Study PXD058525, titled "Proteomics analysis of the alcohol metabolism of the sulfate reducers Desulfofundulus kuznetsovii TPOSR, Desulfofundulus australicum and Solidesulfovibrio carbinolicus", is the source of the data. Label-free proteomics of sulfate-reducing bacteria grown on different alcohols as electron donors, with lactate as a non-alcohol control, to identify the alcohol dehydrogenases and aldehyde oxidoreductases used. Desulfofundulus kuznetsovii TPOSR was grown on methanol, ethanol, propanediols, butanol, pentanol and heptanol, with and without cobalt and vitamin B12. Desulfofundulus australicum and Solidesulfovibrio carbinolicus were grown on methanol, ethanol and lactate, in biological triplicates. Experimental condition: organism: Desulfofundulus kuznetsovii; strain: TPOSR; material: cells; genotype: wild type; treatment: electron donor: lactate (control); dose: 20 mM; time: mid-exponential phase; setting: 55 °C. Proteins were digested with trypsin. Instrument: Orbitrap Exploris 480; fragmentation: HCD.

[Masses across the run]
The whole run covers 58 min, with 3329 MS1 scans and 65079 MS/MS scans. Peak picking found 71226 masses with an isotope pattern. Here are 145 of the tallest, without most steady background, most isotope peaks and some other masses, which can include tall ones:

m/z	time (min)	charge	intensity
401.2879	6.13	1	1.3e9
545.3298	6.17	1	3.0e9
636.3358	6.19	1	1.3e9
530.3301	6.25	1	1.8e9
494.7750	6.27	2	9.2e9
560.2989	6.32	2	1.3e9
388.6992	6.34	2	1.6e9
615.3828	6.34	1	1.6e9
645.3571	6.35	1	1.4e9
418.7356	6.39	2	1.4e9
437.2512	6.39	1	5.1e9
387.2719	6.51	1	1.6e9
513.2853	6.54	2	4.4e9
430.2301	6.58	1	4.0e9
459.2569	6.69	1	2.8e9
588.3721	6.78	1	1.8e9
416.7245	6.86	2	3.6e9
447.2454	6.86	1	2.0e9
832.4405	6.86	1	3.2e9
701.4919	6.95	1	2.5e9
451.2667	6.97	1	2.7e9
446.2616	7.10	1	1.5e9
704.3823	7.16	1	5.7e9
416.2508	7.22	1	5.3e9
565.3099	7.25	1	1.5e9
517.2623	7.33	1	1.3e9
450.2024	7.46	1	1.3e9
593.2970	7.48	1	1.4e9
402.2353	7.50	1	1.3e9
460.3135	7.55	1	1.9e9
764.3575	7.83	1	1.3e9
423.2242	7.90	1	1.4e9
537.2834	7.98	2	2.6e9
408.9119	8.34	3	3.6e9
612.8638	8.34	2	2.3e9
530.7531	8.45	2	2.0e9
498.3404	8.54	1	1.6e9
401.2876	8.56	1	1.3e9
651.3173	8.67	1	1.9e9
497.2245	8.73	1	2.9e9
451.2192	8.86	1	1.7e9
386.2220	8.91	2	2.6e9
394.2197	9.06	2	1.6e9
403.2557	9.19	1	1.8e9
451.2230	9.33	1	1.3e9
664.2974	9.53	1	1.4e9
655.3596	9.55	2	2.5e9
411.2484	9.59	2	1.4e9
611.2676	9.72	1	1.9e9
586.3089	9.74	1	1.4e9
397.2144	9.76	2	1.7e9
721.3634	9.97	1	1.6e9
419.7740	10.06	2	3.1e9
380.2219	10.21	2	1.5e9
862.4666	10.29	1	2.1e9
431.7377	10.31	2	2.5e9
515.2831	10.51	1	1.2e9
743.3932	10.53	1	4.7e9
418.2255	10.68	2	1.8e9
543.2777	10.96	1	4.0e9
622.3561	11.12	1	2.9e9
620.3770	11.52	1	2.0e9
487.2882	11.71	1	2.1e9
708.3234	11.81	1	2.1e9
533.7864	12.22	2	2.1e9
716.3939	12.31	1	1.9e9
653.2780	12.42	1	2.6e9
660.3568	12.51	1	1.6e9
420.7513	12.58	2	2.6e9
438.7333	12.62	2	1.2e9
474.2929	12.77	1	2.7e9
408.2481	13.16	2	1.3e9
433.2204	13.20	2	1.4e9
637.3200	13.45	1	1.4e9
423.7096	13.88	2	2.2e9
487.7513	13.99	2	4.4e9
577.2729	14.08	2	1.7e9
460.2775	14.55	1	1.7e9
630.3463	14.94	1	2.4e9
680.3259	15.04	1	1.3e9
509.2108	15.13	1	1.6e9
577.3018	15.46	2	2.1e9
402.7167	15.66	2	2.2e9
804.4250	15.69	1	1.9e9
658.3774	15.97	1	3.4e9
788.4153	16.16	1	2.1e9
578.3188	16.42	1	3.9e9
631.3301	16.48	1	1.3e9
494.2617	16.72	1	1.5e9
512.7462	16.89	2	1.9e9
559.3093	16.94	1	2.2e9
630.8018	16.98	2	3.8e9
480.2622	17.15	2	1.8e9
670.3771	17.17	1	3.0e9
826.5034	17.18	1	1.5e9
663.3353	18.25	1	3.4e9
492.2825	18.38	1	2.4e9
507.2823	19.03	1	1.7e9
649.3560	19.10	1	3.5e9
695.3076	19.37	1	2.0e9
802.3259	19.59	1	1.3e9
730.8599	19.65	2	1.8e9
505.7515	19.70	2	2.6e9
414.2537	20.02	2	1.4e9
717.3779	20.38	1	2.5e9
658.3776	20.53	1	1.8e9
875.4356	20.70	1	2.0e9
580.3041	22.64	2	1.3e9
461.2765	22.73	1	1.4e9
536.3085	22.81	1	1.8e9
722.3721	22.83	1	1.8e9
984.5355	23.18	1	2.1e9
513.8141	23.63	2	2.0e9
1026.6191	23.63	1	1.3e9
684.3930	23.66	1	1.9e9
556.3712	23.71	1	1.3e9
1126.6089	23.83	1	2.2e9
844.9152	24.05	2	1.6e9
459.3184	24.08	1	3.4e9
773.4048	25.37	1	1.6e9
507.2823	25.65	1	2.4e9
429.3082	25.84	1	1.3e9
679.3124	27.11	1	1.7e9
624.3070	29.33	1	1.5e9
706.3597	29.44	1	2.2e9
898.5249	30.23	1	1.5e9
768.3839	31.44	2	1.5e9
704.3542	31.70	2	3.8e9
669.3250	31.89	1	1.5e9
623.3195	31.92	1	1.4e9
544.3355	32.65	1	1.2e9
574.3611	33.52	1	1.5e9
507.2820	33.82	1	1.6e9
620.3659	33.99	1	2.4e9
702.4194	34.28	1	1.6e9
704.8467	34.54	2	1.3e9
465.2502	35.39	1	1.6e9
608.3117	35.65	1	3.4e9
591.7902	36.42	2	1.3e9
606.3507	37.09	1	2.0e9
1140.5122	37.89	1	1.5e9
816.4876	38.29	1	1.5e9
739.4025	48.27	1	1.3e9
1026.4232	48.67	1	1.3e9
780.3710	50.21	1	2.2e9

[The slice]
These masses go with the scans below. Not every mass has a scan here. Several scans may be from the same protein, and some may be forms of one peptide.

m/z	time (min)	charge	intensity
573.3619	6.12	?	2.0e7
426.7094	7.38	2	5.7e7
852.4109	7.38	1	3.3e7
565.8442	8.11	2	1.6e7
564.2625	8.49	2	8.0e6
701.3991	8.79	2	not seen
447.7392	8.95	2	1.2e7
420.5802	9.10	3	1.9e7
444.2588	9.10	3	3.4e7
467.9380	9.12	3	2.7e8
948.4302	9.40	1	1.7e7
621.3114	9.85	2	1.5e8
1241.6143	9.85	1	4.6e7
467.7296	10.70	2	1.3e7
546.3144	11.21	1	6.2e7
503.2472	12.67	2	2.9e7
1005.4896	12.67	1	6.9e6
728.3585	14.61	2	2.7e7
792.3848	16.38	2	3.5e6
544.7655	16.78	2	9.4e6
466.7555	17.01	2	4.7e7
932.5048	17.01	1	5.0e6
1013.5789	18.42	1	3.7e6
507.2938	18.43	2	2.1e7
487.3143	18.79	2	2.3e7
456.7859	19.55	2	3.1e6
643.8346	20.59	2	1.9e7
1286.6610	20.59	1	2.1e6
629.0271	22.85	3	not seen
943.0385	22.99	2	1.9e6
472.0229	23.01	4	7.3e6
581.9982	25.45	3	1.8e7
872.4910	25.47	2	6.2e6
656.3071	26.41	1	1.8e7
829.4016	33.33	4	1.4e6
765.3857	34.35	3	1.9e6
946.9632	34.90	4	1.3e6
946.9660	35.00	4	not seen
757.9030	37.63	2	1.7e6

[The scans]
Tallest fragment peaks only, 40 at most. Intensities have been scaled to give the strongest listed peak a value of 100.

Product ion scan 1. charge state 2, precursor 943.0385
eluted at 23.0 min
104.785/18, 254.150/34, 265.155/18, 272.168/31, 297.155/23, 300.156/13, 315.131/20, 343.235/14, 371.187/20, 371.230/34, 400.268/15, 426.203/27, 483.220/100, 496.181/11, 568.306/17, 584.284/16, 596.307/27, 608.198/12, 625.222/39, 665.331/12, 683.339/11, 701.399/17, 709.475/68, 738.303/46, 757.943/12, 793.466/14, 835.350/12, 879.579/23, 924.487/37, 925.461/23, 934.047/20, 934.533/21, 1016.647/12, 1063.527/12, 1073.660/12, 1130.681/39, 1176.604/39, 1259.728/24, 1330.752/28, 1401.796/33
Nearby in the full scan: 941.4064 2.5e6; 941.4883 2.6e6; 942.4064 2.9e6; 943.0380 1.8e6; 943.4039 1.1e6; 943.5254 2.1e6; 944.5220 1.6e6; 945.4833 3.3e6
Explained peaks: 272.17 (y(2)); 300.16 (b(3)); 315.13 (internal-AEGG); 371.19 (b(4)); 400.27 (y(3)); 701.40 (y(14)^2); 709.48 (y(6)); 757.94 (y(15)^2); 793.47 (y(16)^2); 879.58 (y(8)); 934.53 (prec-NH3^2); 1016.65 (y(9)); 1063.53 (b(12)); 1073.66 (y(10)); 1130.68 (y(11)); 1176.60 (b(13)); 1259.73 (y(12)); 1330.75 (y(13)); 1401.80 (y(14))
ID: GLEAIAAEGGHGIPVIKPR
Confidence in the match: confident
Protein: L-lactate oxidase (SAMN02745218_00301, A0A1M4TH22, Desulfofundulus australicus)

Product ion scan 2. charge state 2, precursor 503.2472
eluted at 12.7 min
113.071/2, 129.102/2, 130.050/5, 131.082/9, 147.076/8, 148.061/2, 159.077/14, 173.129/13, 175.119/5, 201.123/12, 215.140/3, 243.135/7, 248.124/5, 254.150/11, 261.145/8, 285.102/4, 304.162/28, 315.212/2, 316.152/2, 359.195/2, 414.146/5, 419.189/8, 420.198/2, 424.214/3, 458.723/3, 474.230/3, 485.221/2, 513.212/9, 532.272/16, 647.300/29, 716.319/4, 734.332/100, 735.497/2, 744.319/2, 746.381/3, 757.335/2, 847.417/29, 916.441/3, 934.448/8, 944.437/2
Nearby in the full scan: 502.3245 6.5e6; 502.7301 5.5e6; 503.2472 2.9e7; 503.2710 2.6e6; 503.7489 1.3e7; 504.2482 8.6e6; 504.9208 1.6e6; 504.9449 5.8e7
Explained peaks: 131.08 (a(2)); 159.08 (b(2)); 173.13 (internal-SL-CO); 175.12 (y(1)); 201.12 (internal-SL); 254.15 (b(3)-H2O); 304.16 (y(2)); 316.15 (internal-LSD); 359.20 (b(4)); 419.19 (y(3)); 424.21 (y(7)^2); 458.72 (y(8)-H2O^2); 532.27 (y(4)); 647.30 (y(5)); 716.32 (y(6)-H2O); 734.33 (y(6)); 847.42 (y(7)); 916.44 (y(8)-H2O); 934.45 (y(8))
ID: ASLSDIDER
Confidence in the match: confident
Protein: L-lactate oxidase (SAMN02745218_00301, A0A1M4TH22, Desulfofundulus australicus)

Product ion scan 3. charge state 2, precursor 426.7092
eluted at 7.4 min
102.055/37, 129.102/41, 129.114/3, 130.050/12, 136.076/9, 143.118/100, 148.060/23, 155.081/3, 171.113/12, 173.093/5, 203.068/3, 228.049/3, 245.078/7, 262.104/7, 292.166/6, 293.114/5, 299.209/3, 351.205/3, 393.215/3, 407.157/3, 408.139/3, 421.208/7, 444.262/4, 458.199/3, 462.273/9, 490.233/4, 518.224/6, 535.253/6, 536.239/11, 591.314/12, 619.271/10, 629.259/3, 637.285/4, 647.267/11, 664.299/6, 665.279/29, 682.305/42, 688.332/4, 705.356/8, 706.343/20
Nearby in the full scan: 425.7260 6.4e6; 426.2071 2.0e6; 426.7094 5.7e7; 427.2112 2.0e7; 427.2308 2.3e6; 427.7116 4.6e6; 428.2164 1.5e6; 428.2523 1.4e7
Explained peaks: 102.06 (immonium E); 130.05 (y(1)-H2O); 136.08 (immonium Y); 143.12 (a(2)); 148.06 (y(1)); 171.11 (b(2)); 245.08 (y(2)-NH3); 262.10 (y(2)); 292.17 (internal-KY); 293.11 (internal-YE); 299.21 (b(3)); 407.16 (internal-YEN); 421.21 (internal-KYE); 444.26 (b(4)-H2O); 462.27 (b(4)); 535.25 (internal-KYEN); 591.31 (b(5)); 664.30 (y(5)-H2O); 665.28 (y(5)-NH3); 682.31 (y(5)); 688.33 (b(6)-NH3); 705.36 (b(6))
ID: GIKYENE
Confidence in the match: confident
Protein: Large ribosomal subunit protein uL6 (rplF, A0A4P6HSQ8, Solidesulfovibrio carbinolicus)

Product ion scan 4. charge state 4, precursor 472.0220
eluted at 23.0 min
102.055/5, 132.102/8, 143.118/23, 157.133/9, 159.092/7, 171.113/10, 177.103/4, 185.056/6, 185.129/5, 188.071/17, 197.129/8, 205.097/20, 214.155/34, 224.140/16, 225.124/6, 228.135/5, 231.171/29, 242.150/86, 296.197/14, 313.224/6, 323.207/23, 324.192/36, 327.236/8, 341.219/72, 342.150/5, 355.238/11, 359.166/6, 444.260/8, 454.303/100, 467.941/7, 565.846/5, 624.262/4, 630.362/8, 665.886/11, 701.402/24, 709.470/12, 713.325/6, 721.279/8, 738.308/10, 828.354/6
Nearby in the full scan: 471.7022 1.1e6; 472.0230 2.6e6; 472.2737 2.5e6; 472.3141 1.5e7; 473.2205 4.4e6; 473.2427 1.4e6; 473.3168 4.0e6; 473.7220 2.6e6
Explained peaks: 102.06 (immonium E); 143.12 (a(2)); 171.11 (b(2)); 355.24 (y(6)^2); 444.26 (y(13)^3); 467.94 (y(14)^3); 565.85 (y(11)^2); 630.36 (y(12)^2); 665.89 (y(13)^2); 701.40 (y(14)^2); 709.47 (y(6))
ID: GLEAIAAEGGHGIPVIKPR
Confidence in the match: likely
Protein: L-lactate oxidase (SAMN02745218_00301, A0A1M4TH22, Desulfofundulus australicus), if the peptide is right

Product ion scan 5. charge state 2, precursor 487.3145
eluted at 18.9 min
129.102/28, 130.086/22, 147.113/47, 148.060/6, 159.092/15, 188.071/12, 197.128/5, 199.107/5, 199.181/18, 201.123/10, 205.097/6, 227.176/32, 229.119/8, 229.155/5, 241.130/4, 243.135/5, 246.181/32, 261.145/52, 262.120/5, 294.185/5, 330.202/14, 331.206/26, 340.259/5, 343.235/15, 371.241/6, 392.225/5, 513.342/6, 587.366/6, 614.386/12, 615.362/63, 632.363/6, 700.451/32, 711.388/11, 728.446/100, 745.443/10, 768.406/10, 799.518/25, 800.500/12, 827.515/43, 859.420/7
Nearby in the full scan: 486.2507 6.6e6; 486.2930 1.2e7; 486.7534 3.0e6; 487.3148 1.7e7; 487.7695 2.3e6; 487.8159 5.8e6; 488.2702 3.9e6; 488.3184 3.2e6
Explained peaks: 129.10 (y(1)-H2O); 130.09 (y(1)-NH3); 147.11 (y(1)); 229.16 (y(2)-NH3); 241.13 (b(2)-NH3); 246.18 (y(2)); 371.24 (b(3)); 587.37 (a(5)); 615.36 (b(5)); 700.45 (a(6)); 728.45 (b(6)); 799.52 (a(7)); 827.52 (b(7))
ID: TRLPFIVK
Confidence in the match: probable
Protein: L-lactate oxidase (SAMN02745218_00301, A0A1M4TH22, Desulfofundulus australicus)

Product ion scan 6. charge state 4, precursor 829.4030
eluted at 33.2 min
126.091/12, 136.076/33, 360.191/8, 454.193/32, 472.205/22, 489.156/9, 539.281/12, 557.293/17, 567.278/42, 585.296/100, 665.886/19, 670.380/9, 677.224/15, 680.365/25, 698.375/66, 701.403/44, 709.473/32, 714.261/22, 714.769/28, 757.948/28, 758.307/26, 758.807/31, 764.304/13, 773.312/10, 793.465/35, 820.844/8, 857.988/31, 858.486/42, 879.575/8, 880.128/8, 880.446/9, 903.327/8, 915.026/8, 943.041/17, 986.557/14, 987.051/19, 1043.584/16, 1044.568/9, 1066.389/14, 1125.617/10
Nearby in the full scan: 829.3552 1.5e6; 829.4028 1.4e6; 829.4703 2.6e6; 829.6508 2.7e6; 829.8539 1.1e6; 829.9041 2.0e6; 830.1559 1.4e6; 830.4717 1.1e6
Explained peaks: 136.08 (immonium Y); 665.89 (y(13)^2); 677.22 (b(8)); 701.40 (y(14)^2); 709.47 (y(6)); 757.95 (y(15)^2); 793.47 (y(16)^2); 857.99 (y(17)^2); 858.49 (y(17)^2 iso1); 879.58 (y(8)); 880.13 (y(25)^3); 943.04 (y(19)^2)
ID: GMSGDGGDP[Oxidation]EYYNAGLEAIAAEGGHGIPVIKPR
Confidence in the match: possible
Lower-ranked matches: GM[Oxidation]SGDGGDPEYYNAGLEAIAAEGGHGIPVIKPR, possible
The doubt is over which residue is modified.
Protein: L-lactate oxidase (SAMN02745218_00301, A0A1M4TH22, Desulfofundulus australicus)

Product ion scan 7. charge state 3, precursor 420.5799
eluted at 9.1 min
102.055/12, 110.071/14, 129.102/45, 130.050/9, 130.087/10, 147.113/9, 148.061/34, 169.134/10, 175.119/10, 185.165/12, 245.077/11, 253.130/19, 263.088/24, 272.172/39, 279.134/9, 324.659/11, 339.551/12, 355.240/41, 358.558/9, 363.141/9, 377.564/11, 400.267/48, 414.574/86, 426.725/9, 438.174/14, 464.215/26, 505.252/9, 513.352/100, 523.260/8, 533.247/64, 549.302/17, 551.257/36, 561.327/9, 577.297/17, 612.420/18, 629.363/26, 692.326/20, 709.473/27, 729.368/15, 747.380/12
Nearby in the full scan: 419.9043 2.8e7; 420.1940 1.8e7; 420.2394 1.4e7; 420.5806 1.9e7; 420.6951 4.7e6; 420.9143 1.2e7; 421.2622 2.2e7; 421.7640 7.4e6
Against scan 1, the neutral mass is about 625.34 Da lighter. The peaks in common include scan 1's y(2), y(3) and y(6). Shifted by that mass: that scan's b(12) to 438.17 (b(5) here), b(13) to 551.26 (b(6) here).
Explained peaks: 102.06 (a(1)); 110.07 (immonium H); 175.12 (y(1)); 272.17 (y(2)); 324.66 (b(7)^2); 339.55 (y(9)^3); 355.24 (y(6)^2); 358.56 (y(10)^3); 363.14 (b(4)-H2O); 377.56 (y(11)^3); 400.27 (y(3)); 414.57 (prec-H2O^3); 438.17 (b(5)); 513.35 (y(4)); 523.26 (a(6)); 533.25 (b(6)-H2O); 551.26 (b(6)); 612.42 (y(5)); 709.47 (y(6)); 729.37 (b(8)-H2O); 747.38 (b(8))
ID: EGGHGIPVIKPR
Confidence in the match: confident
Protein: L-lactate oxidase (SAMN02745218_00301, A0A1M4TH22, Desulfofundulus australicus)

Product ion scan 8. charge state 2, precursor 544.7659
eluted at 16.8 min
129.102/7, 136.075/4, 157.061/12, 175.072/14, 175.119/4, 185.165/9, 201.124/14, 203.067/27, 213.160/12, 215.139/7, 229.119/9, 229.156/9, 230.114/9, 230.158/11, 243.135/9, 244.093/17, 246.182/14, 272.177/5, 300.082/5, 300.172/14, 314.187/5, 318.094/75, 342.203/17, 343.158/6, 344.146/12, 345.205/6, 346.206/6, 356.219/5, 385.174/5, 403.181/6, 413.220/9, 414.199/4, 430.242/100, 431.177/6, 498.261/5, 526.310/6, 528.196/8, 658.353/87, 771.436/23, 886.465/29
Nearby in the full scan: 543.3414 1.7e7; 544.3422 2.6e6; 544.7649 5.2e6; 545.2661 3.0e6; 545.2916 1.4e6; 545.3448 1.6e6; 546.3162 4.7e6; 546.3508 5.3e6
Explained peaks: 175.07 (a(2)); 175.12 (y(1)); 201.12 (internal-DL-CO); 203.07 (b(2)); 229.12 (internal-DL); 300.08 (b(3)-H2O); 318.09 (b(3)); 342.20 (internal-LDL); 344.15 (internal-DDL); 403.18 (a(4)); 430.24 (y(4)); 431.18 (b(4)); 528.20 (b(5)-H2O); 658.35 (y(6)); 771.44 (y(7)); 886.47 (y(8))
ID: SDDLDLPTGR
Confidence in the match: confident
Protein: Peptidyl-tRNA hydrolase (pth, A0A1M6CUZ0, Desulfofundulus thermosubterraneus)

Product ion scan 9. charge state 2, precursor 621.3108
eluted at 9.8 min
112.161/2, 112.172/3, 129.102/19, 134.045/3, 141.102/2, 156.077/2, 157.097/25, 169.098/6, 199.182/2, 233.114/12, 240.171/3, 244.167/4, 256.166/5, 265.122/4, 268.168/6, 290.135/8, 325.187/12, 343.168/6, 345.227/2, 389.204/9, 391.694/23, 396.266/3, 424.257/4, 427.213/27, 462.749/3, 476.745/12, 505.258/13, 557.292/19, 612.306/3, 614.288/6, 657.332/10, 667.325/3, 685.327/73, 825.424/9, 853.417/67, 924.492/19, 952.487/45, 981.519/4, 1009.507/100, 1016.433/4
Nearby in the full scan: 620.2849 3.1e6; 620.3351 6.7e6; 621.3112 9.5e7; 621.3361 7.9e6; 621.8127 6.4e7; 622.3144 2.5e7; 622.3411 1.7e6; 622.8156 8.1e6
Explained peaks: 129.10 (internal-VG-CO); 134.05 (y(1)); 141.10 (internal-AP-CO); 157.10 (internal-VG); 169.10 (internal-AP); 233.11 (y(2)); 256.17 (internal-VGV); 268.17 (internal-PAV); 290.14 (y(3)); 325.19 (internal-PAVG); 343.17 (b(7)^2); 389.20 (y(4)); 391.69 (b(8)^2); 424.26 (internal-PAVGV); 427.21 (b(9)^2); 476.75 (b(10)^2); 505.26 (b(11)^2); 557.29 (y(6)); 612.31 (prec-H2O^2); 614.29 (b(6)); 657.33 (a(7)); 685.33 (b(7)); 825.42 (a(9)); 853.42 (b(9)); 924.49 (a(10)); 952.49 (b(10)); 981.52 (a(11)); 1009.51 (b(11))
ID: RAEEAGAPAVGVD
Confidence in the match: confident
Protein: L-lactate oxidase (SAMN02745218_00301, A0A1M4TH22, Desulfofundulus australicus)

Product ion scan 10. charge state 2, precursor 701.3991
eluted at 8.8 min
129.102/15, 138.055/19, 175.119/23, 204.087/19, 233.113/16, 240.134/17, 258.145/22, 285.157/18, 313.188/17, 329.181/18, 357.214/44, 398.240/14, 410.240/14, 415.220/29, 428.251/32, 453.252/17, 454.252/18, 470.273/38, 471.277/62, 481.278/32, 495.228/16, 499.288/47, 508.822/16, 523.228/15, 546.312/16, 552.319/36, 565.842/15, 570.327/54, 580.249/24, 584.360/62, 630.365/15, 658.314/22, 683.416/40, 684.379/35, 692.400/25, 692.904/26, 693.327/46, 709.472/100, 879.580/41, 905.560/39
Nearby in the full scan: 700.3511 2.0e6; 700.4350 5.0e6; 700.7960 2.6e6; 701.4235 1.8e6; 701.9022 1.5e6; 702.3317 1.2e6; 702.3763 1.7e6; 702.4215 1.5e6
Relative to scan 7, this peptide measures about 142.07 Da heavier. The peaks in common include that scan's y(1) and y(6). Shifted by that mass: that scan's b(5) to 580.25 (b(7) here), b(6) to 693.33 (b(8) here).
Explained peaks: 175.12 (y(1)); 495.23 (a(6)); 508.82 (y(9)^2); 523.23 (b(6)); 565.84 (y(11)^2); 580.25 (b(7)); 630.37 (y(12)^2); 692.40 (prec-H2O^2); 692.90 (prec-H2O^2 iso1); 693.33 (b(8)); 709.47 (y(6)); 879.58 (y(8))
ID: AAEGGHGIPVIKPR
Confidence in the match: probable
Protein: L-lactate oxidase (SAMN02745218_00301, A0A1M4TH22, Desulfofundulus australicus)

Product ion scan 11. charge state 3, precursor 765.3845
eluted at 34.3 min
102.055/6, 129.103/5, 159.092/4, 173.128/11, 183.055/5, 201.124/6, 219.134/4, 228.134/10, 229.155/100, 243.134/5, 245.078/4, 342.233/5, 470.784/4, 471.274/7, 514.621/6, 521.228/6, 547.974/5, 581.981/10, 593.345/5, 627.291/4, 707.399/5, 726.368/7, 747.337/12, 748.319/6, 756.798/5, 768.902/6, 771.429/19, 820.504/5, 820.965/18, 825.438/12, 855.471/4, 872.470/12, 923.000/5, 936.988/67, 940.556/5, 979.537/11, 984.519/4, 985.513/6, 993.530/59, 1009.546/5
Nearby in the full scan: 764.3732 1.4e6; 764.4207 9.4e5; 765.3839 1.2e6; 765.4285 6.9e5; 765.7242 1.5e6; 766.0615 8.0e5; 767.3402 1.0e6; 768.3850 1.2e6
Explained peaks: 102.06 (immonium E); 173.13 (a(2)); 201.12 (b(2)); 726.37 (y(7)); 768.90 (y(17)^2); 825.44 (y(8))
ID: TVDEAELAADAGAAAIVVSNHGGR
Confidence in the match: probable
Protein: L-lactate oxidase (SAMN02745218_00301, A0A1M4TH22, Desulfofundulus australicus)

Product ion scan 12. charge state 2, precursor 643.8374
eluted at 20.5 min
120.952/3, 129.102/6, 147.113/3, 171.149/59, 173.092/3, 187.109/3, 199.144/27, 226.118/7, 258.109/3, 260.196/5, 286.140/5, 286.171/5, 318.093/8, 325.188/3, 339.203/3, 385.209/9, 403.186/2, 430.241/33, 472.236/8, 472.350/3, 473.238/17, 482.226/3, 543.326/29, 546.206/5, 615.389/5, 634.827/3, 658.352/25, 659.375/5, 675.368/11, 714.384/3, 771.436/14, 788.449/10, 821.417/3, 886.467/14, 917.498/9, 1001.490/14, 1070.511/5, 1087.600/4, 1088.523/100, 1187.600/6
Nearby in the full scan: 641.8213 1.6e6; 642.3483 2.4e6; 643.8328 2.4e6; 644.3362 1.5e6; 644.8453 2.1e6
Relative to scan 8, this peptide measures about 198.14 Da heavier. Recurring here: scan 8's y(4), y(6), y(7) and y(8).
Explained peaks: 171.15 (a(2)); 187.11 (internal-VS); 199.14 (b(2)); 318.09 (internal-SDD); 430.24 (y(4)); 543.33 (y(5)); 634.83 (prec-H2O^2); 658.35 (y(6)); 771.44 (y(7)); 886.47 (y(8)); 1001.49 (y(9)); 1070.51 (y(10)-H2O); 1088.52 (y(10)); 1187.60 (y(11))
ID: VVSDDLDLPTGR
Confidence in the match: confident
Protein: Peptidyl-tRNA hydrolase (pth, A0A1M6CUZ0, Desulfofundulus thermosubterraneus)

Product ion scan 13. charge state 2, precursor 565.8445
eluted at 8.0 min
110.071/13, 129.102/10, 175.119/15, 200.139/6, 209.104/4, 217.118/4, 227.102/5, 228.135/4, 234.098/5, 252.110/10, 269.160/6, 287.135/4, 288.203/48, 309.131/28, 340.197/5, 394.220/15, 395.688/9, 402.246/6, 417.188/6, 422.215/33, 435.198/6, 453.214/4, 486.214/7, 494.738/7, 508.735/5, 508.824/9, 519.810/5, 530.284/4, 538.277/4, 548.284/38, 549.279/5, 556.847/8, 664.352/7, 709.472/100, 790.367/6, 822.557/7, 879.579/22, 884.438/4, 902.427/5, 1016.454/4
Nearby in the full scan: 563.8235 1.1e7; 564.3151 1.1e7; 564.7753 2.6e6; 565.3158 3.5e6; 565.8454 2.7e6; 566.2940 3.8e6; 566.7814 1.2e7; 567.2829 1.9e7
Relative to scan 7, this peptide measures about 129.04 Da lighter. Recurring here: scan 7's y(1) and y(6). Moved by the same mass: that scan's b(5) to 309.13 (b(4) here), b(6) to 422.22 (b(5) here).
Explained peaks: 110.07 (immonium H); 175.12 (y(1)); 234.10 (b(3)-H2O); 252.11 (b(3)); 309.13 (b(4)); 394.22 (a(5)); 422.22 (b(5)); 508.82 (y(9)^2); 709.47 (y(6)); 822.56 (y(7)); 879.58 (y(8))
ID: GGHGIPVIKPR
Confidence in the match: confident
Protein: L-lactate oxidase (SAMN02745218_00301, A0A1M4TH22, Desulfofundulus australicus)

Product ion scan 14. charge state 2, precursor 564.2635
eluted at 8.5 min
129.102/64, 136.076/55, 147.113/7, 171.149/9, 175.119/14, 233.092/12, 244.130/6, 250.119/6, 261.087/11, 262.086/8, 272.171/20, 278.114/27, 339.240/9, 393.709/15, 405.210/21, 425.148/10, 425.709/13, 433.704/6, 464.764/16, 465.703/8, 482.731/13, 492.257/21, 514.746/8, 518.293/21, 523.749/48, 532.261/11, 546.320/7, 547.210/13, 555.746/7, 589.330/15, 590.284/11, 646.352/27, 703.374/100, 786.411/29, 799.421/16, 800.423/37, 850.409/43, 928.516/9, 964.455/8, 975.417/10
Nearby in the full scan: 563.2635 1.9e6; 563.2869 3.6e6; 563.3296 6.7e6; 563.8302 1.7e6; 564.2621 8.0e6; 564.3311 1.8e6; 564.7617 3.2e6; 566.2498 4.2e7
Explained peaks: 136.08 (immonium Y); 175.12 (y(1)); 250.12 (a(2)); 261.09 (b(2)-NH3); 262.09 (internal-NM[Oxidation]); 278.11 (b(2)); 393.71 (y(8)-CH4SO^2); 405.21 (y(3)); 425.15 (b(3)); 425.71 (y(8)^2); 482.73 (y(9)^2); 518.29 (y(4)); 532.26 (prec-CH4SO^2); 555.75 (prec-NH3^2); 589.33 (y(5)); 646.35 (y(6)); 703.37 (y(7)); 786.41 (y(8)-CH4SO); 850.41 (y(8)); 964.46 (y(9))
ID: YNM[Oxidation]GGALTER
Confidence in the match: confident
Protein: L-lactate oxidase (SAMN02745218_00301, A0A1M4TH22, Desulfofundulus australicus)

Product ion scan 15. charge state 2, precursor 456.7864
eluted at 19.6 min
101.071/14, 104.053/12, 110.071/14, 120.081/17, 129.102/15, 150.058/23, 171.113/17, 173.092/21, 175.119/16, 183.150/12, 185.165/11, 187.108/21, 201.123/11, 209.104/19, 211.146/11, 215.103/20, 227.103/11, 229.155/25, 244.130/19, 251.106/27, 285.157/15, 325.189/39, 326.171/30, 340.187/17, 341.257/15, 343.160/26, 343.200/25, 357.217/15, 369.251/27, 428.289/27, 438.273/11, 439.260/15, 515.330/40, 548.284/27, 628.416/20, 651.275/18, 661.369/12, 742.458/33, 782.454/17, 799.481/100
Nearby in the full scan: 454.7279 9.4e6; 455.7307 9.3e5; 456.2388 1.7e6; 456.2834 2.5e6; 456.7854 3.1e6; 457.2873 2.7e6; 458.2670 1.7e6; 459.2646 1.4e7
Explained peaks: 171.11 (b(2)); 175.12 (y(1)); 285.16 (b(3)); 515.33 (y(4)); 628.42 (y(5)); 742.46 (y(6)); 782.45 (y(7)-NH3); 799.48 (y(7))
ID: IGNINLIR
Confidence in the match: confident
Protein: Pyruvoyl-dependent arginine decarboxylase AaxB (SAMN02745219_03047, A0A1M6L4J3, Desulfofundulus thermosubterraneus)

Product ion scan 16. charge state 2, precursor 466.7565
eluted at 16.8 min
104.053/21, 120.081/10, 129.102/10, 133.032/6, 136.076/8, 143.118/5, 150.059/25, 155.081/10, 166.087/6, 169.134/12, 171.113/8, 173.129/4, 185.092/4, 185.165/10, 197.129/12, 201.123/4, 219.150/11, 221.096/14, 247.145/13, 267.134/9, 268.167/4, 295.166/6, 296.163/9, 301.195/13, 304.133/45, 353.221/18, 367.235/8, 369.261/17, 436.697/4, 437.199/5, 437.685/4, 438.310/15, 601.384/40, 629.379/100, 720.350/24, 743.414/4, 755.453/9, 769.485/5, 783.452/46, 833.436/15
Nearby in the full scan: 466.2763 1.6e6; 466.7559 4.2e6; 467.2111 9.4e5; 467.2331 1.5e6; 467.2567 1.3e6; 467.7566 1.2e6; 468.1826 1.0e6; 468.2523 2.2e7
Explained peaks: 104.05 (immonium M); 136.08 (immonium Y); 150.06 (y(1)); 155.08 (internal-PG); 185.17 (a(2)); 304.13 (y(3)); 369.26 (b(3)); 601.38 (a(5)); 629.38 (b(5)); 720.35 (y(6)); 755.45 (a(7)); 783.45 (b(7)); 833.44 (y(7))
ID: VLRPYPGM
Confidence in the match: confident
Protein: L-lactate oxidase (SAMN02745218_00301, A0A1M4TH22, Desulfofundulus australicus)

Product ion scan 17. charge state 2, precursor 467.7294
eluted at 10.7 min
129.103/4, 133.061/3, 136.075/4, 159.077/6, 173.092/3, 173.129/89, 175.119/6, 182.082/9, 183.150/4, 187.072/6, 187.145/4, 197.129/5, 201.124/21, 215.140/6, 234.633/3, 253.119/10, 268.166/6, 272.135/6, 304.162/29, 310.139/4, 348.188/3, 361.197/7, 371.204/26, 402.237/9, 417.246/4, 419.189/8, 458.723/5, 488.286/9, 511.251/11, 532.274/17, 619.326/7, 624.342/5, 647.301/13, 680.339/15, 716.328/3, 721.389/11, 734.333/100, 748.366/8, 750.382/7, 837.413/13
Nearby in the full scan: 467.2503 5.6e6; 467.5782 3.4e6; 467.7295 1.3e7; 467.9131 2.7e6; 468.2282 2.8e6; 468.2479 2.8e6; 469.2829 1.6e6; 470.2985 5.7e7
Relative to scan 2, this peptide measures about 71.04 Da lighter. Recurring here: scan 2's y(1), y(2), y(3), y(4), y(5) and y(6).
Explained peaks: 173.13 (a(2)); 175.12 (y(1)); 201.12 (b(2)); 304.16 (y(2)); 419.19 (y(3)); 458.72 (prec-H2O^2); 532.27 (y(4)); 647.30 (y(5)); 716.33 (y(6)-H2O); 734.33 (y(6))
ID: SLSDIDER
Confidence in the match: confident
Protein: L-lactate oxidase (SAMN02745218_00301, A0A1M4TH22, Desulfofundulus australicus)

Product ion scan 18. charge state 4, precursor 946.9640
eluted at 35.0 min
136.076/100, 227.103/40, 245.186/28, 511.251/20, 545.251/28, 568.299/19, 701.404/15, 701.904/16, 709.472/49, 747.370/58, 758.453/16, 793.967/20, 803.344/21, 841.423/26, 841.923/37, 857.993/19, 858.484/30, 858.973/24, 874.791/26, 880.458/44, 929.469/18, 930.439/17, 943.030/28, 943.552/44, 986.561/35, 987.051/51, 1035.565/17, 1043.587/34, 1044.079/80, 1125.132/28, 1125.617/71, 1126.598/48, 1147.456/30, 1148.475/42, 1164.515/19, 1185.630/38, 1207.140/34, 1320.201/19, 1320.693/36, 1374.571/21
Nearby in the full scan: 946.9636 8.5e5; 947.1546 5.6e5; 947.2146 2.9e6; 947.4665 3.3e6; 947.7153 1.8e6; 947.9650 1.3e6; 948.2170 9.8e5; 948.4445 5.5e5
Explained peaks: 136.08 (immonium Y); 511.25 (b(6)-NH3); 701.40 (y(14)^2); 701.90 (y(14)^2 iso1); 709.47 (y(6)); 857.99 (y(17)^2); 874.79 (y(25)^3); 943.03 (y(19)^2); 1035.57 (y(21)^2)
ID: QAGTLGM[Oxidation]SGDGGDPEYYNAGLEAIAAEGGHGIPVIKPR
Confidence in the match: possible
Protein: L-lactate oxidase (SAMN02745218_00301, A0A1M4TH22, Desulfofundulus australicus), if the peptide is right

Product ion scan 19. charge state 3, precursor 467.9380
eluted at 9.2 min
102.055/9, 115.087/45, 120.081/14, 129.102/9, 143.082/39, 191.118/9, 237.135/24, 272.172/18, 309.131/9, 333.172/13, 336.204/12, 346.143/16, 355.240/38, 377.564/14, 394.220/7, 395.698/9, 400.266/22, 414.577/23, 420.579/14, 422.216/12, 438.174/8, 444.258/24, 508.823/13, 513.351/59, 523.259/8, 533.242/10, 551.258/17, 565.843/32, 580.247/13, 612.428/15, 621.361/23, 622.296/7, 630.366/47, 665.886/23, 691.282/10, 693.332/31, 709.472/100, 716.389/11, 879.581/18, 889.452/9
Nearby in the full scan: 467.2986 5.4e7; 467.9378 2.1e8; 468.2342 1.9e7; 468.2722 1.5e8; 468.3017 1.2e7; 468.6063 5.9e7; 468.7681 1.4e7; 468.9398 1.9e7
The same neutral mass as scan 10, in a different charge state and at about the same time. The peaks in common include scan 10's b(7), b(8), y(6), y(8), y(9)^2, y(11)^2 and y(12)^2.
Explained peaks: 102.06 (immonium E); 115.09 (a(2)); 143.08 (b(2)); 272.17 (y(2)); 309.13 (internal-GGHG); 355.24 (y(6)^2); 377.56 (y(11)^3); 395.70 (b(9)^2); 400.27 (y(3)); 420.58 (y(12)^3); 444.26 (y(13)^3); 508.82 (y(9)^2); 513.35 (y(4)); 565.84 (y(11)^2); 580.25 (b(7)); 621.36 (y(12)-H2O^2); 630.37 (y(12)^2); 665.89 (y(13)^2); 693.33 (b(8)); 709.47 (y(6)); 879.58 (y(8)); 889.45 (b(10))
ID: AAEGGHGIPVIKPR
Confidence in the match: confident
Protein: L-lactate oxidase (SAMN02745218_00301, A0A1M4TH22, Desulfofundulus australicus)

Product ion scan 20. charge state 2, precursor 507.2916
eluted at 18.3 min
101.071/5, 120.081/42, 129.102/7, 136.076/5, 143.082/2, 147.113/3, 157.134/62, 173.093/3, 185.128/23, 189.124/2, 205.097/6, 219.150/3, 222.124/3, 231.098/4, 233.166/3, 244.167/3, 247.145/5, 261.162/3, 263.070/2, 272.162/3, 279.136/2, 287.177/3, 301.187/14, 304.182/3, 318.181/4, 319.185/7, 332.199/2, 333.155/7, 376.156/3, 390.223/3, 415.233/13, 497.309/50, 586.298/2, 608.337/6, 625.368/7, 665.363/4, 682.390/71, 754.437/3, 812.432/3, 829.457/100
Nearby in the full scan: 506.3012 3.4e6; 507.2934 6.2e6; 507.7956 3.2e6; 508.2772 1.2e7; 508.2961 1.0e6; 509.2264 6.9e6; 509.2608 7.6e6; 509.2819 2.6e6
Explained peaks: 101.07 (immonium Q); 120.08 (immonium F); 129.10 (y(1)-H2O); 147.11 (y(1)); 157.13 (a(2)); 185.13 (b(2)); 205.10 (internal-FG); 233.17 (internal-LF-CO); 244.17 (y(2)); 261.16 (internal-LF); 301.19 (y(3)); 318.18 (internal-LFG); 332.20 (b(3)); 333.16 (internal-FGQ); 415.23 (y(8)^2); 497.31 (y(5)); 608.34 (y(6)-NH3); 625.37 (y(6)); 665.36 (y(7)-NH3); 682.39 (y(7)); 812.43 (y(8)-NH3); 829.46 (y(8))
ID: ALFGQPVGPK
Confidence in the match: confident
Protein: L-lactate oxidase (SAMN02745218_00301, A0A1M4TH22, Desulfofundulus australicus)

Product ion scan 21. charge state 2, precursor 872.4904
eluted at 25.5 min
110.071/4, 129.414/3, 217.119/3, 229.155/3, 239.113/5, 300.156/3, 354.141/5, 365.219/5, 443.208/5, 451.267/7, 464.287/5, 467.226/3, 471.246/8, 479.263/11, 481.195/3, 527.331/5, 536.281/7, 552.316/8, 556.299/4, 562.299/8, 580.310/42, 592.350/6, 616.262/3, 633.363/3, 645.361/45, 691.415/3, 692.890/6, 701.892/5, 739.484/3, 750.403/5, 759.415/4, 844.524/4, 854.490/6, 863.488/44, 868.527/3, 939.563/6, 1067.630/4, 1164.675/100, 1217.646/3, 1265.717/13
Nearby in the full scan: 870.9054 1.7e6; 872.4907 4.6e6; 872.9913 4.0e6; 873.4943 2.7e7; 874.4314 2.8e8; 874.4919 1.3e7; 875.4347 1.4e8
Explained peaks: 110.07 (immonium H); 239.11 (internal-HT); 300.16 (internal-AEV); 354.14 (internal-DHT); 451.27 (a(4)); 467.23 (internal-LDHT); 479.26 (b(4)); 527.33 (y(5)); 552.32 (a(5)); 562.30 (b(5)-H2O); 580.31 (b(5)); 633.36 (y(13)^2); 692.89 (y(14)-H2O^2); 701.89 (y(14)^2); 739.48 (y(7)); 750.40 (y(15)-H2O^2); 759.42 (y(15)^2); 863.49 (prec-H2O^2); 868.53 (y(8)); 939.56 (y(9)); 1067.63 (y(11)); 1164.68 (y(12)); 1217.65 (b(12)); 1265.72 (y(13))
ID: ILDHTPGAAEVLPAIAR
Confidence in the match: confident
Protein: L-lactate oxidase (SAMN02745218_00301, A0A1M4TH22, Desulfofundulus australicus)

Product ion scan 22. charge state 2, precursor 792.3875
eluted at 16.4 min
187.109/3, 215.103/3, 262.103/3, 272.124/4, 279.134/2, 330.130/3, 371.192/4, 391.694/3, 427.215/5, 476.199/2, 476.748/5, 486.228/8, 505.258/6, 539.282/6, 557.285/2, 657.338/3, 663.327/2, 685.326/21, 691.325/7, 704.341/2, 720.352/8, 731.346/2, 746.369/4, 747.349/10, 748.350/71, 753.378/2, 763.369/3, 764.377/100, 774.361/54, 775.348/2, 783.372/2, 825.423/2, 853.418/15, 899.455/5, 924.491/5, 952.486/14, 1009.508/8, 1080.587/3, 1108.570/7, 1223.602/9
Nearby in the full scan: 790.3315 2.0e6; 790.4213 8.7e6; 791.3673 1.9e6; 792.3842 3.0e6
Relative to scan 9, the neutral mass is about 342.15 Da heavier. Recurring here: that scan's b(7), b(8)^2, b(9), b(9)^2, b(10), b(10)^2, b(11) and b(11)^2. Moved by the same mass: scan 9's y(1) to 476.20 (y(5) here), y(6) to 899.46 (y(10) here).
Explained peaks: 187.11 (internal-VD-CO); 215.10 (internal-VD); 262.10 (y(3)); 272.12 (internal-GVD); 330.13 (internal-AEE); 371.19 (internal-VGVD); 391.69 (b(8)^2); 427.22 (b(9)^2); 476.20 (y(5)); 476.75 (b(10)^2); 486.23 (b(4)); 505.26 (b(11)^2); 539.28 (internal-PAVGVD); 685.33 (b(7)); 764.38 (b(8)-H2O); 825.42 (a(9)); 853.42 (b(9)); 899.46 (y(10)); 924.49 (a(10)); 952.49 (b(10)); 1009.51 (b(11)); 1080.59 (a(12)); 1108.57 (b(12)); 1223.60 (b(13))
ID: RAEEAGAPAVGVDVDGA
Confidence in the match: confident
Protein: L-lactate oxidase (SAMN02745218_00301, A0A1M4TH22, Desulfofundulus australicus)

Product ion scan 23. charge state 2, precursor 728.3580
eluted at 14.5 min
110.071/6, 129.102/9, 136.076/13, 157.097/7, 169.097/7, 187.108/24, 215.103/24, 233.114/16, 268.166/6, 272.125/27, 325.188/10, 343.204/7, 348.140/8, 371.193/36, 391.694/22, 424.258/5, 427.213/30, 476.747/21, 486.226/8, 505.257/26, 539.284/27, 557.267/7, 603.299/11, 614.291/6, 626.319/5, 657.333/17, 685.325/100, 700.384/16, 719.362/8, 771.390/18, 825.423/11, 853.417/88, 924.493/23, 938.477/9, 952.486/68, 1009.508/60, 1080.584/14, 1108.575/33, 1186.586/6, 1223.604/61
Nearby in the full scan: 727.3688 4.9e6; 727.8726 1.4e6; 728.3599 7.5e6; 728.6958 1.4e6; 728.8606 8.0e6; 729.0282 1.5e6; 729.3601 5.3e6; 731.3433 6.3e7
Relative to scan 22, this peptide measures about 128.06 Da lighter. Recurring here: that scan's b(9), b(9)^2, b(10), b(10)^2, b(11), b(11)^2, b(12) and b(13). Moved by the same mass: scan 22's y(5) to 348.14 (y(3) here), y(10) to 771.39 (y(8) here).
Explained peaks: 129.10 (internal-VG-CO); 157.10 (internal-VG); 169.10 (internal-AP); 215.10 (y(2)-H2O); 233.11 (y(2)); 268.17 (internal-PAV); 272.13 (internal-GVD); 325.19 (internal-PAVG); 348.14 (y(3)); 371.19 (internal-VGVD); 391.69 (b(8)^2); 424.26 (internal-PAVGV); 427.21 (b(9)^2); 476.75 (b(10)^2); 486.23 (b(4)); 505.26 (b(11)^2); 539.28 (internal-PAVGVD); 557.27 (b(5)); 603.30 (y(6)); 614.29 (b(6)); 657.33 (a(7)); 685.33 (b(7)); 771.39 (y(8)); 825.42 (a(9)); 853.42 (b(9)); 924.49 (a(10)); 952.49 (b(10)); 1009.51 (b(11)); 1080.58 (a(12)); 1108.58 (b(12)); 1223.60 (b(13))
ID: RAEEAGAPAVGVDVD
Confidence in the match: confident
Protein: L-lactate oxidase (SAMN02745218_00301, A0A1M4TH22, Desulfofundulus australicus)

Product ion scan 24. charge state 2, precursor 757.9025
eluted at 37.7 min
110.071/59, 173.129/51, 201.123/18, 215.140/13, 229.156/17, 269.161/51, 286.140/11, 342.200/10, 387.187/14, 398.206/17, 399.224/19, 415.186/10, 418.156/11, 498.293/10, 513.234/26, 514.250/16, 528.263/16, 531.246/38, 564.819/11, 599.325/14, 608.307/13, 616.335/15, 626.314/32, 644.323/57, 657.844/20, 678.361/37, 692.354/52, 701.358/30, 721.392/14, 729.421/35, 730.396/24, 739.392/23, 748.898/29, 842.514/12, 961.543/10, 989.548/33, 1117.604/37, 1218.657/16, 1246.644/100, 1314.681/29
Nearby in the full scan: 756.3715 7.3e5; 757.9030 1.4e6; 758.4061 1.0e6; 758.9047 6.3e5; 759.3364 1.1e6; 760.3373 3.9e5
Explained peaks: 110.07 (immonium H); 173.13 (a(2)); 201.12 (b(2)); 269.16 (y(2)); 286.14 (internal-VGE); 387.19 (b(4)); 398.21 (y(3)); 657.84 (y(11)^2); 692.35 (b(12)^2); 748.90 (prec-H2O^2); 961.54 (a(9)); 989.55 (b(9)); 1117.60 (b(10)); 1218.66 (a(11)); 1246.64 (b(11)); 1314.68 (y(11))
ID: TVGEAVRYIQEHL
Confidence in the match: confident
Protein: Acyl carrier protein (acpP, A0A1M6ELL9, Desulfofundulus thermosubterraneus)

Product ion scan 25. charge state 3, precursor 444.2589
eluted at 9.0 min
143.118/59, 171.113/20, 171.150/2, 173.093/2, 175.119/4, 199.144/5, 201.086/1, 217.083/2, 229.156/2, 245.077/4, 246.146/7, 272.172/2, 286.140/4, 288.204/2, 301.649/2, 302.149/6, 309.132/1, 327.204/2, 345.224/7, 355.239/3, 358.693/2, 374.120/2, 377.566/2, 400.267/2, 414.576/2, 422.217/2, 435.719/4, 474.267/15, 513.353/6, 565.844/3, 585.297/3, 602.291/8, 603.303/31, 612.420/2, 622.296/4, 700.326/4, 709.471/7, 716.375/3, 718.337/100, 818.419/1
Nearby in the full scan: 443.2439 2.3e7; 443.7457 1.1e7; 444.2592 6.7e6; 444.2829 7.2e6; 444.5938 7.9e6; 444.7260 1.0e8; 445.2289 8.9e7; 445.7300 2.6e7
Relative to scan 10, the neutral mass is about 71.03 Da lighter. The peaks in common include that scan's y(1), y(6) and y(11)^2. Shifted by that mass: that scan's b(8) to 622.30 (b(7) here).
Explained peaks: 173.09 (a(2)); 175.12 (y(1)); 201.09 (b(2)); 272.17 (y(2)); 355.24 (y(6)^2); 377.57 (y(11)^3); 400.27 (y(3)); 513.35 (y(4)); 565.84 (y(11)^2); 612.42 (y(5)); 622.30 (b(7)); 709.47 (y(6)); 818.42 (b(9))
ID: AEGGHGIPVIKPR
Confidence in the match: probable
Protein: L-lactate oxidase (SAMN02745218_00301, A0A1M4TH22, Desulfofundulus australicus)

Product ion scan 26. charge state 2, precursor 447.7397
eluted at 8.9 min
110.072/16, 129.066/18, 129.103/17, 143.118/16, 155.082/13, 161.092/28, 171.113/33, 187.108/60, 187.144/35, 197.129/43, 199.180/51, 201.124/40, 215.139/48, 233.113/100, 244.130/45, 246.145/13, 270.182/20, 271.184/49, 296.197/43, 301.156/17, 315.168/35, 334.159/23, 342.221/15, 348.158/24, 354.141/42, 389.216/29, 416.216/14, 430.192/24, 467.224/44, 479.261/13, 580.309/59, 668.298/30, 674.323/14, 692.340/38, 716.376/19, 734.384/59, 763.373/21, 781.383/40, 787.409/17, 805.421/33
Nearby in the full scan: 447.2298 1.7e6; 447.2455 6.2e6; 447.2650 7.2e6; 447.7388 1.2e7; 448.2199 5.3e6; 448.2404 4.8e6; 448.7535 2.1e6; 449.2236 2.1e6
Compared with scan 21, this peptide measures about 849.50 Da lighter. Shared peaks include scan 21's b(4) and b(5). Shifted by that mass: that scan's y(12) to 315.17 (y(4) here), y(13) to 416.22 (y(5) here).
Explained peaks: 110.07 (immonium H); 161.09 (y(2)); 199.18 (a(2)); 315.17 (y(4)); 354.14 (internal-DHT); 416.22 (y(5)); 467.22 (internal-LDHT); 479.26 (b(4)); 580.31 (b(5)); 668.30 (y(7)); 716.38 (b(7)-H2O); 734.38 (b(7)); 763.37 (y(8)-H2O); 781.38 (y(8)); 787.41 (b(8)-H2O); 805.42 (b(8))
ID: ILDHTPGAA
Confidence in the match: confident
Protein: L-lactate oxidase (SAMN02745218_00301, A0A1M4TH22, Desulfofundulus australicus)

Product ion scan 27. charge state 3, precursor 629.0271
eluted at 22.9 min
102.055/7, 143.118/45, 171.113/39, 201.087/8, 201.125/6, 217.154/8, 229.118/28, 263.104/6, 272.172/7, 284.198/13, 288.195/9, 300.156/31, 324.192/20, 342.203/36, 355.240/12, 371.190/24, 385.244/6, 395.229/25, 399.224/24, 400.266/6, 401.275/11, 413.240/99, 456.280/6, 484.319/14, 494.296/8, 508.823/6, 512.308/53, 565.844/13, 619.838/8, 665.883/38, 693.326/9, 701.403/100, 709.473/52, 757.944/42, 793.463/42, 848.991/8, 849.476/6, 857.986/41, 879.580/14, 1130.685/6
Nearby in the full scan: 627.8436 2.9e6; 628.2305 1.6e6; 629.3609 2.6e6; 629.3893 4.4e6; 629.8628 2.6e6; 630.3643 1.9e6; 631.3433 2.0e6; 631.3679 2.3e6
Same neutral mass as scan 1, in a different charge state and at about the same time. The peaks in common include scan 1's y(2), y(3), y(6), y(8), y(11), y(14)^2, y(15)^2 and y(16)^2.
Explained peaks: 102.06 (immonium E); 143.12 (a(2)); 171.11 (b(2)); 201.09 (internal-EA); 272.17 (y(2)); 300.16 (b(3)); 355.24 (y(6)^2); 371.19 (b(4)); 400.27 (y(3)); 508.82 (y(9)^2); 565.84 (y(11)^2); 665.88 (y(13)^2); 701.40 (y(14)^2); 709.47 (y(6)); 757.94 (y(15)^2); 793.46 (y(16)^2); 849.48 (y(17)-NH3^2); 857.99 (y(17)^2); 879.58 (y(8)); 1130.69 (y(11))
ID: GLEAIAAEGGHGIPVIKPR
Confidence in the match: confident
Protein: L-lactate oxidase (SAMN02745218_00301, A0A1M4TH22, Desulfofundulus australicus)

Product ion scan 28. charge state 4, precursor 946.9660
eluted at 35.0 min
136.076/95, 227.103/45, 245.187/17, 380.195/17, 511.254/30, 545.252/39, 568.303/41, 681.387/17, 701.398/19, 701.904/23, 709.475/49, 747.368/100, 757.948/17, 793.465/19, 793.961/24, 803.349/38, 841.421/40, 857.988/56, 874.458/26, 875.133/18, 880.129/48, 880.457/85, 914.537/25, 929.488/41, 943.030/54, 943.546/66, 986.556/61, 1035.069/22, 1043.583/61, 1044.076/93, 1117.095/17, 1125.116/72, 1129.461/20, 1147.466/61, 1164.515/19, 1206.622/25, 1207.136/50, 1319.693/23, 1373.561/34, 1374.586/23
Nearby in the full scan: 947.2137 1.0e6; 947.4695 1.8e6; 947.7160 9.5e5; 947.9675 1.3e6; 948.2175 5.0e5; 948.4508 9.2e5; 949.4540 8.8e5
Against scan 1, this peptide measures about 1899.77 Da heavier. Recurring here: scan 1's y(6), y(14)^2, y(15)^2 and y(16)^2.
Explained peaks: 136.08 (immonium Y); 511.25 (b(6)-NH3); 701.40 (y(14)^2); 701.90 (y(14)^2 iso1); 709.48 (y(6)); 757.95 (y(15)^2); 793.47 (y(16)^2); 793.96 (y(16)^2 iso1); 857.99 (y(17)^2); 914.54 (y(18)^2); 943.03 (y(19)^2); 1117.10 (y(22)^2)
ID: QAGTLGM[Oxidation]SGDGGDPEYYNAGLEAIAAEGGHGIPVIKPR
Confidence in the match: possible
Protein: L-lactate oxidase (SAMN02745218_00301, A0A1M4TH22, Desulfofundulus australicus), if the peptide is right

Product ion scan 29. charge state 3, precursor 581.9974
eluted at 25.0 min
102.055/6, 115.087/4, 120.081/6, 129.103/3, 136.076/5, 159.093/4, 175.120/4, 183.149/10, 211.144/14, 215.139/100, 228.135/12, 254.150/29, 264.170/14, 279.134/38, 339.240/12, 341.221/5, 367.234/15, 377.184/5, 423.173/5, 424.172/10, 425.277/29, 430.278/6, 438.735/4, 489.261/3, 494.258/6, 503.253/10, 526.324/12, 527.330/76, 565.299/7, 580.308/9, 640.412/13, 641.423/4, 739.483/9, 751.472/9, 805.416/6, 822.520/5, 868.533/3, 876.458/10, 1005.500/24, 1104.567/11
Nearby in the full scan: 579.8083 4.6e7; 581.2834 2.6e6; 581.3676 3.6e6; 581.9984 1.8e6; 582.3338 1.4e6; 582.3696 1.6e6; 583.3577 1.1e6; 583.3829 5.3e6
The same neutral mass as scan 21, in a different charge state. Recurring here: scan 21's b(5), y(5), y(7) and y(8).
Explained peaks: 102.06 (immonium E); 175.12 (y(1)); 264.17 (y(5)^2); 430.28 (y(4)); 438.74 (b(9)^2); 503.25 (b(10)^2); 527.33 (y(5)); 580.31 (b(5)); 640.41 (y(6)); 739.48 (y(7)); 805.42 (b(8)); 868.53 (y(8)); 876.46 (b(9)); 1005.50 (b(10)); 1104.57 (b(11))
ID: ILDHTPGAAEVLPAIAR
Confidence in the match: confident
Protein: L-lactate oxidase (SAMN02745218_00301, A0A1M4TH22, Desulfofundulus australicus)

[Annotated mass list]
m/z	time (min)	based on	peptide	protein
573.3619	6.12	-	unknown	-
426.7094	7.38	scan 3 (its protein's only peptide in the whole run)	GIKYENE	rplF (rests on one peptide)
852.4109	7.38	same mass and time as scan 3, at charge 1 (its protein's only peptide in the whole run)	GIKYENE	rplF (rests on one peptide)
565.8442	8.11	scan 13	GGHGIPVIKPR	L-lactate oxidase (A0A1M4TH22)
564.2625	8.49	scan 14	YNM[Oxidation]GGALTER	L-lactate oxidase (A0A1M4TH22)
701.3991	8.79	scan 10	AAEGGHGIPVIKPR	L-lactate oxidase (A0A1M4TH22)
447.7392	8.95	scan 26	ILDHTPGAA	L-lactate oxidase (A0A1M4TH22)
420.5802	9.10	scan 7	EGGHGIPVIKPR	L-lactate oxidase (A0A1M4TH22)
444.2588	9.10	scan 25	AEGGHGIPVIKPR	L-lactate oxidase (A0A1M4TH22)
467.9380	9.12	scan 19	AAEGGHGIPVIKPR	L-lactate oxidase (A0A1M4TH22)
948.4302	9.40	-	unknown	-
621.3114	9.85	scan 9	RAEEAGAPAVGVD	L-lactate oxidase (A0A1M4TH22)
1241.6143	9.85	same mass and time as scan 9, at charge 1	RAEEAGAPAVGVD	L-lactate oxidase (A0A1M4TH22)
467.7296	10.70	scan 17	SLSDIDER	L-lactate oxidase (A0A1M4TH22)
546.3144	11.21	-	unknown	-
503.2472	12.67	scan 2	ASLSDIDER	L-lactate oxidase (A0A1M4TH22)
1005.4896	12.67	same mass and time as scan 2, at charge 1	ASLSDIDER	L-lactate oxidase (A0A1M4TH22)
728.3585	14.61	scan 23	RAEEAGAPAVGVDVD	L-lactate oxidase (A0A1M4TH22)
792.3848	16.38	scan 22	RAEEAGAPAVGVDVDGA	L-lactate oxidase (A0A1M4TH22)
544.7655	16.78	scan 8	SDDLDLPTGR	pth
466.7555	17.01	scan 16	VLRPYPGM	L-lactate oxidase (A0A1M4TH22)
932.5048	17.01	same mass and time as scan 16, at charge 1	VLRPYPGM	L-lactate oxidase (A0A1M4TH22)
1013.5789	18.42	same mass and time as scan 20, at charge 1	ALFGQPVGPK	L-lactate oxidase (A0A1M4TH22)
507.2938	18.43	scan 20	ALFGQPVGPK	L-lactate oxidase (A0A1M4TH22)
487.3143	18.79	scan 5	TRLPFIVK	L-lactate oxidase (A0A1M4TH22)
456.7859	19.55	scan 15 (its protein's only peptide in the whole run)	IGNINLIR	Pyruvoyl-dependent arginine decarboxylase AaxB (A0A1M6L4J3) (rests on one peptide)
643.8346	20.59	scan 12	VVSDDLDLPTGR	pth
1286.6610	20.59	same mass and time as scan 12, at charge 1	VVSDDLDLPTGR	pth
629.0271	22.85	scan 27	GLEAIAAEGGHGIPVIKPR	L-lactate oxidase (A0A1M4TH22)
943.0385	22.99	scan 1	GLEAIAAEGGHGIPVIKPR	L-lactate oxidase (A0A1M4TH22)
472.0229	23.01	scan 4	GLEAIAAEGGHGIPVIKPR (uncertain)	L-lactate oxidase (A0A1M4TH22), if the peptide is right
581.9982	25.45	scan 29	ILDHTPGAAEVLPAIAR	L-lactate oxidase (A0A1M4TH22)
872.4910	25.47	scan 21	ILDHTPGAAEVLPAIAR	L-lactate oxidase (A0A1M4TH22)
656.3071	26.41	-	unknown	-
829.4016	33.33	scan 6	GMSGDGGDP[Oxidation]EYYNAGLEAIAAEGGHGIPVIKPR (site uncertain)	L-lactate oxidase (A0A1M4TH22)
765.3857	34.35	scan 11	TVDEAELAADAGAAAIVVSNHGGR	L-lactate oxidase (A0A1M4TH22)
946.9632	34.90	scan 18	QAGTLGM[Oxidation]SGDGGDPEYYNAGLEAIAAEGGHGIPVIKPR (uncertain)	L-lactate oxidase (A0A1M4TH22), if the peptide is right
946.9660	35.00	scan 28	QAGTLGM[Oxidation]SGDGGDPEYYNAGLEAIAAEGGHGIPVIKPR (uncertain)	L-lactate oxidase (A0A1M4TH22), if the peptide is right
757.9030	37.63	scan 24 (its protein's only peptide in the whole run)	TVGEAVRYIQEHL	acpP (rests on one peptide)

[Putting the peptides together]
- Scans 1, 2, 5, 6, 7, 9, 10, 11, 13, 14, 16, 17, 19, 20, 21, 22, 23, 25, 26, 27 and 29: 18 peptides of L-lactate oxidase (SAMN02745218_00301, A0A1M4TH22, Desulfofundulus australicus). These scans cover residues 93-102, 119-151, 162-178, 184-193, 205-212, 216-256 and 326-342 of its 344 residues. Scans 4, 18 and 28 may belong here too.
- Scans 8 and 12: 2 peptides of Peptidyl-tRNA hydrolase (pth, A0A1M6CUZ0, Desulfofundulus thermosubterraneus). These scans cover residues 100-111 of its 202 residues.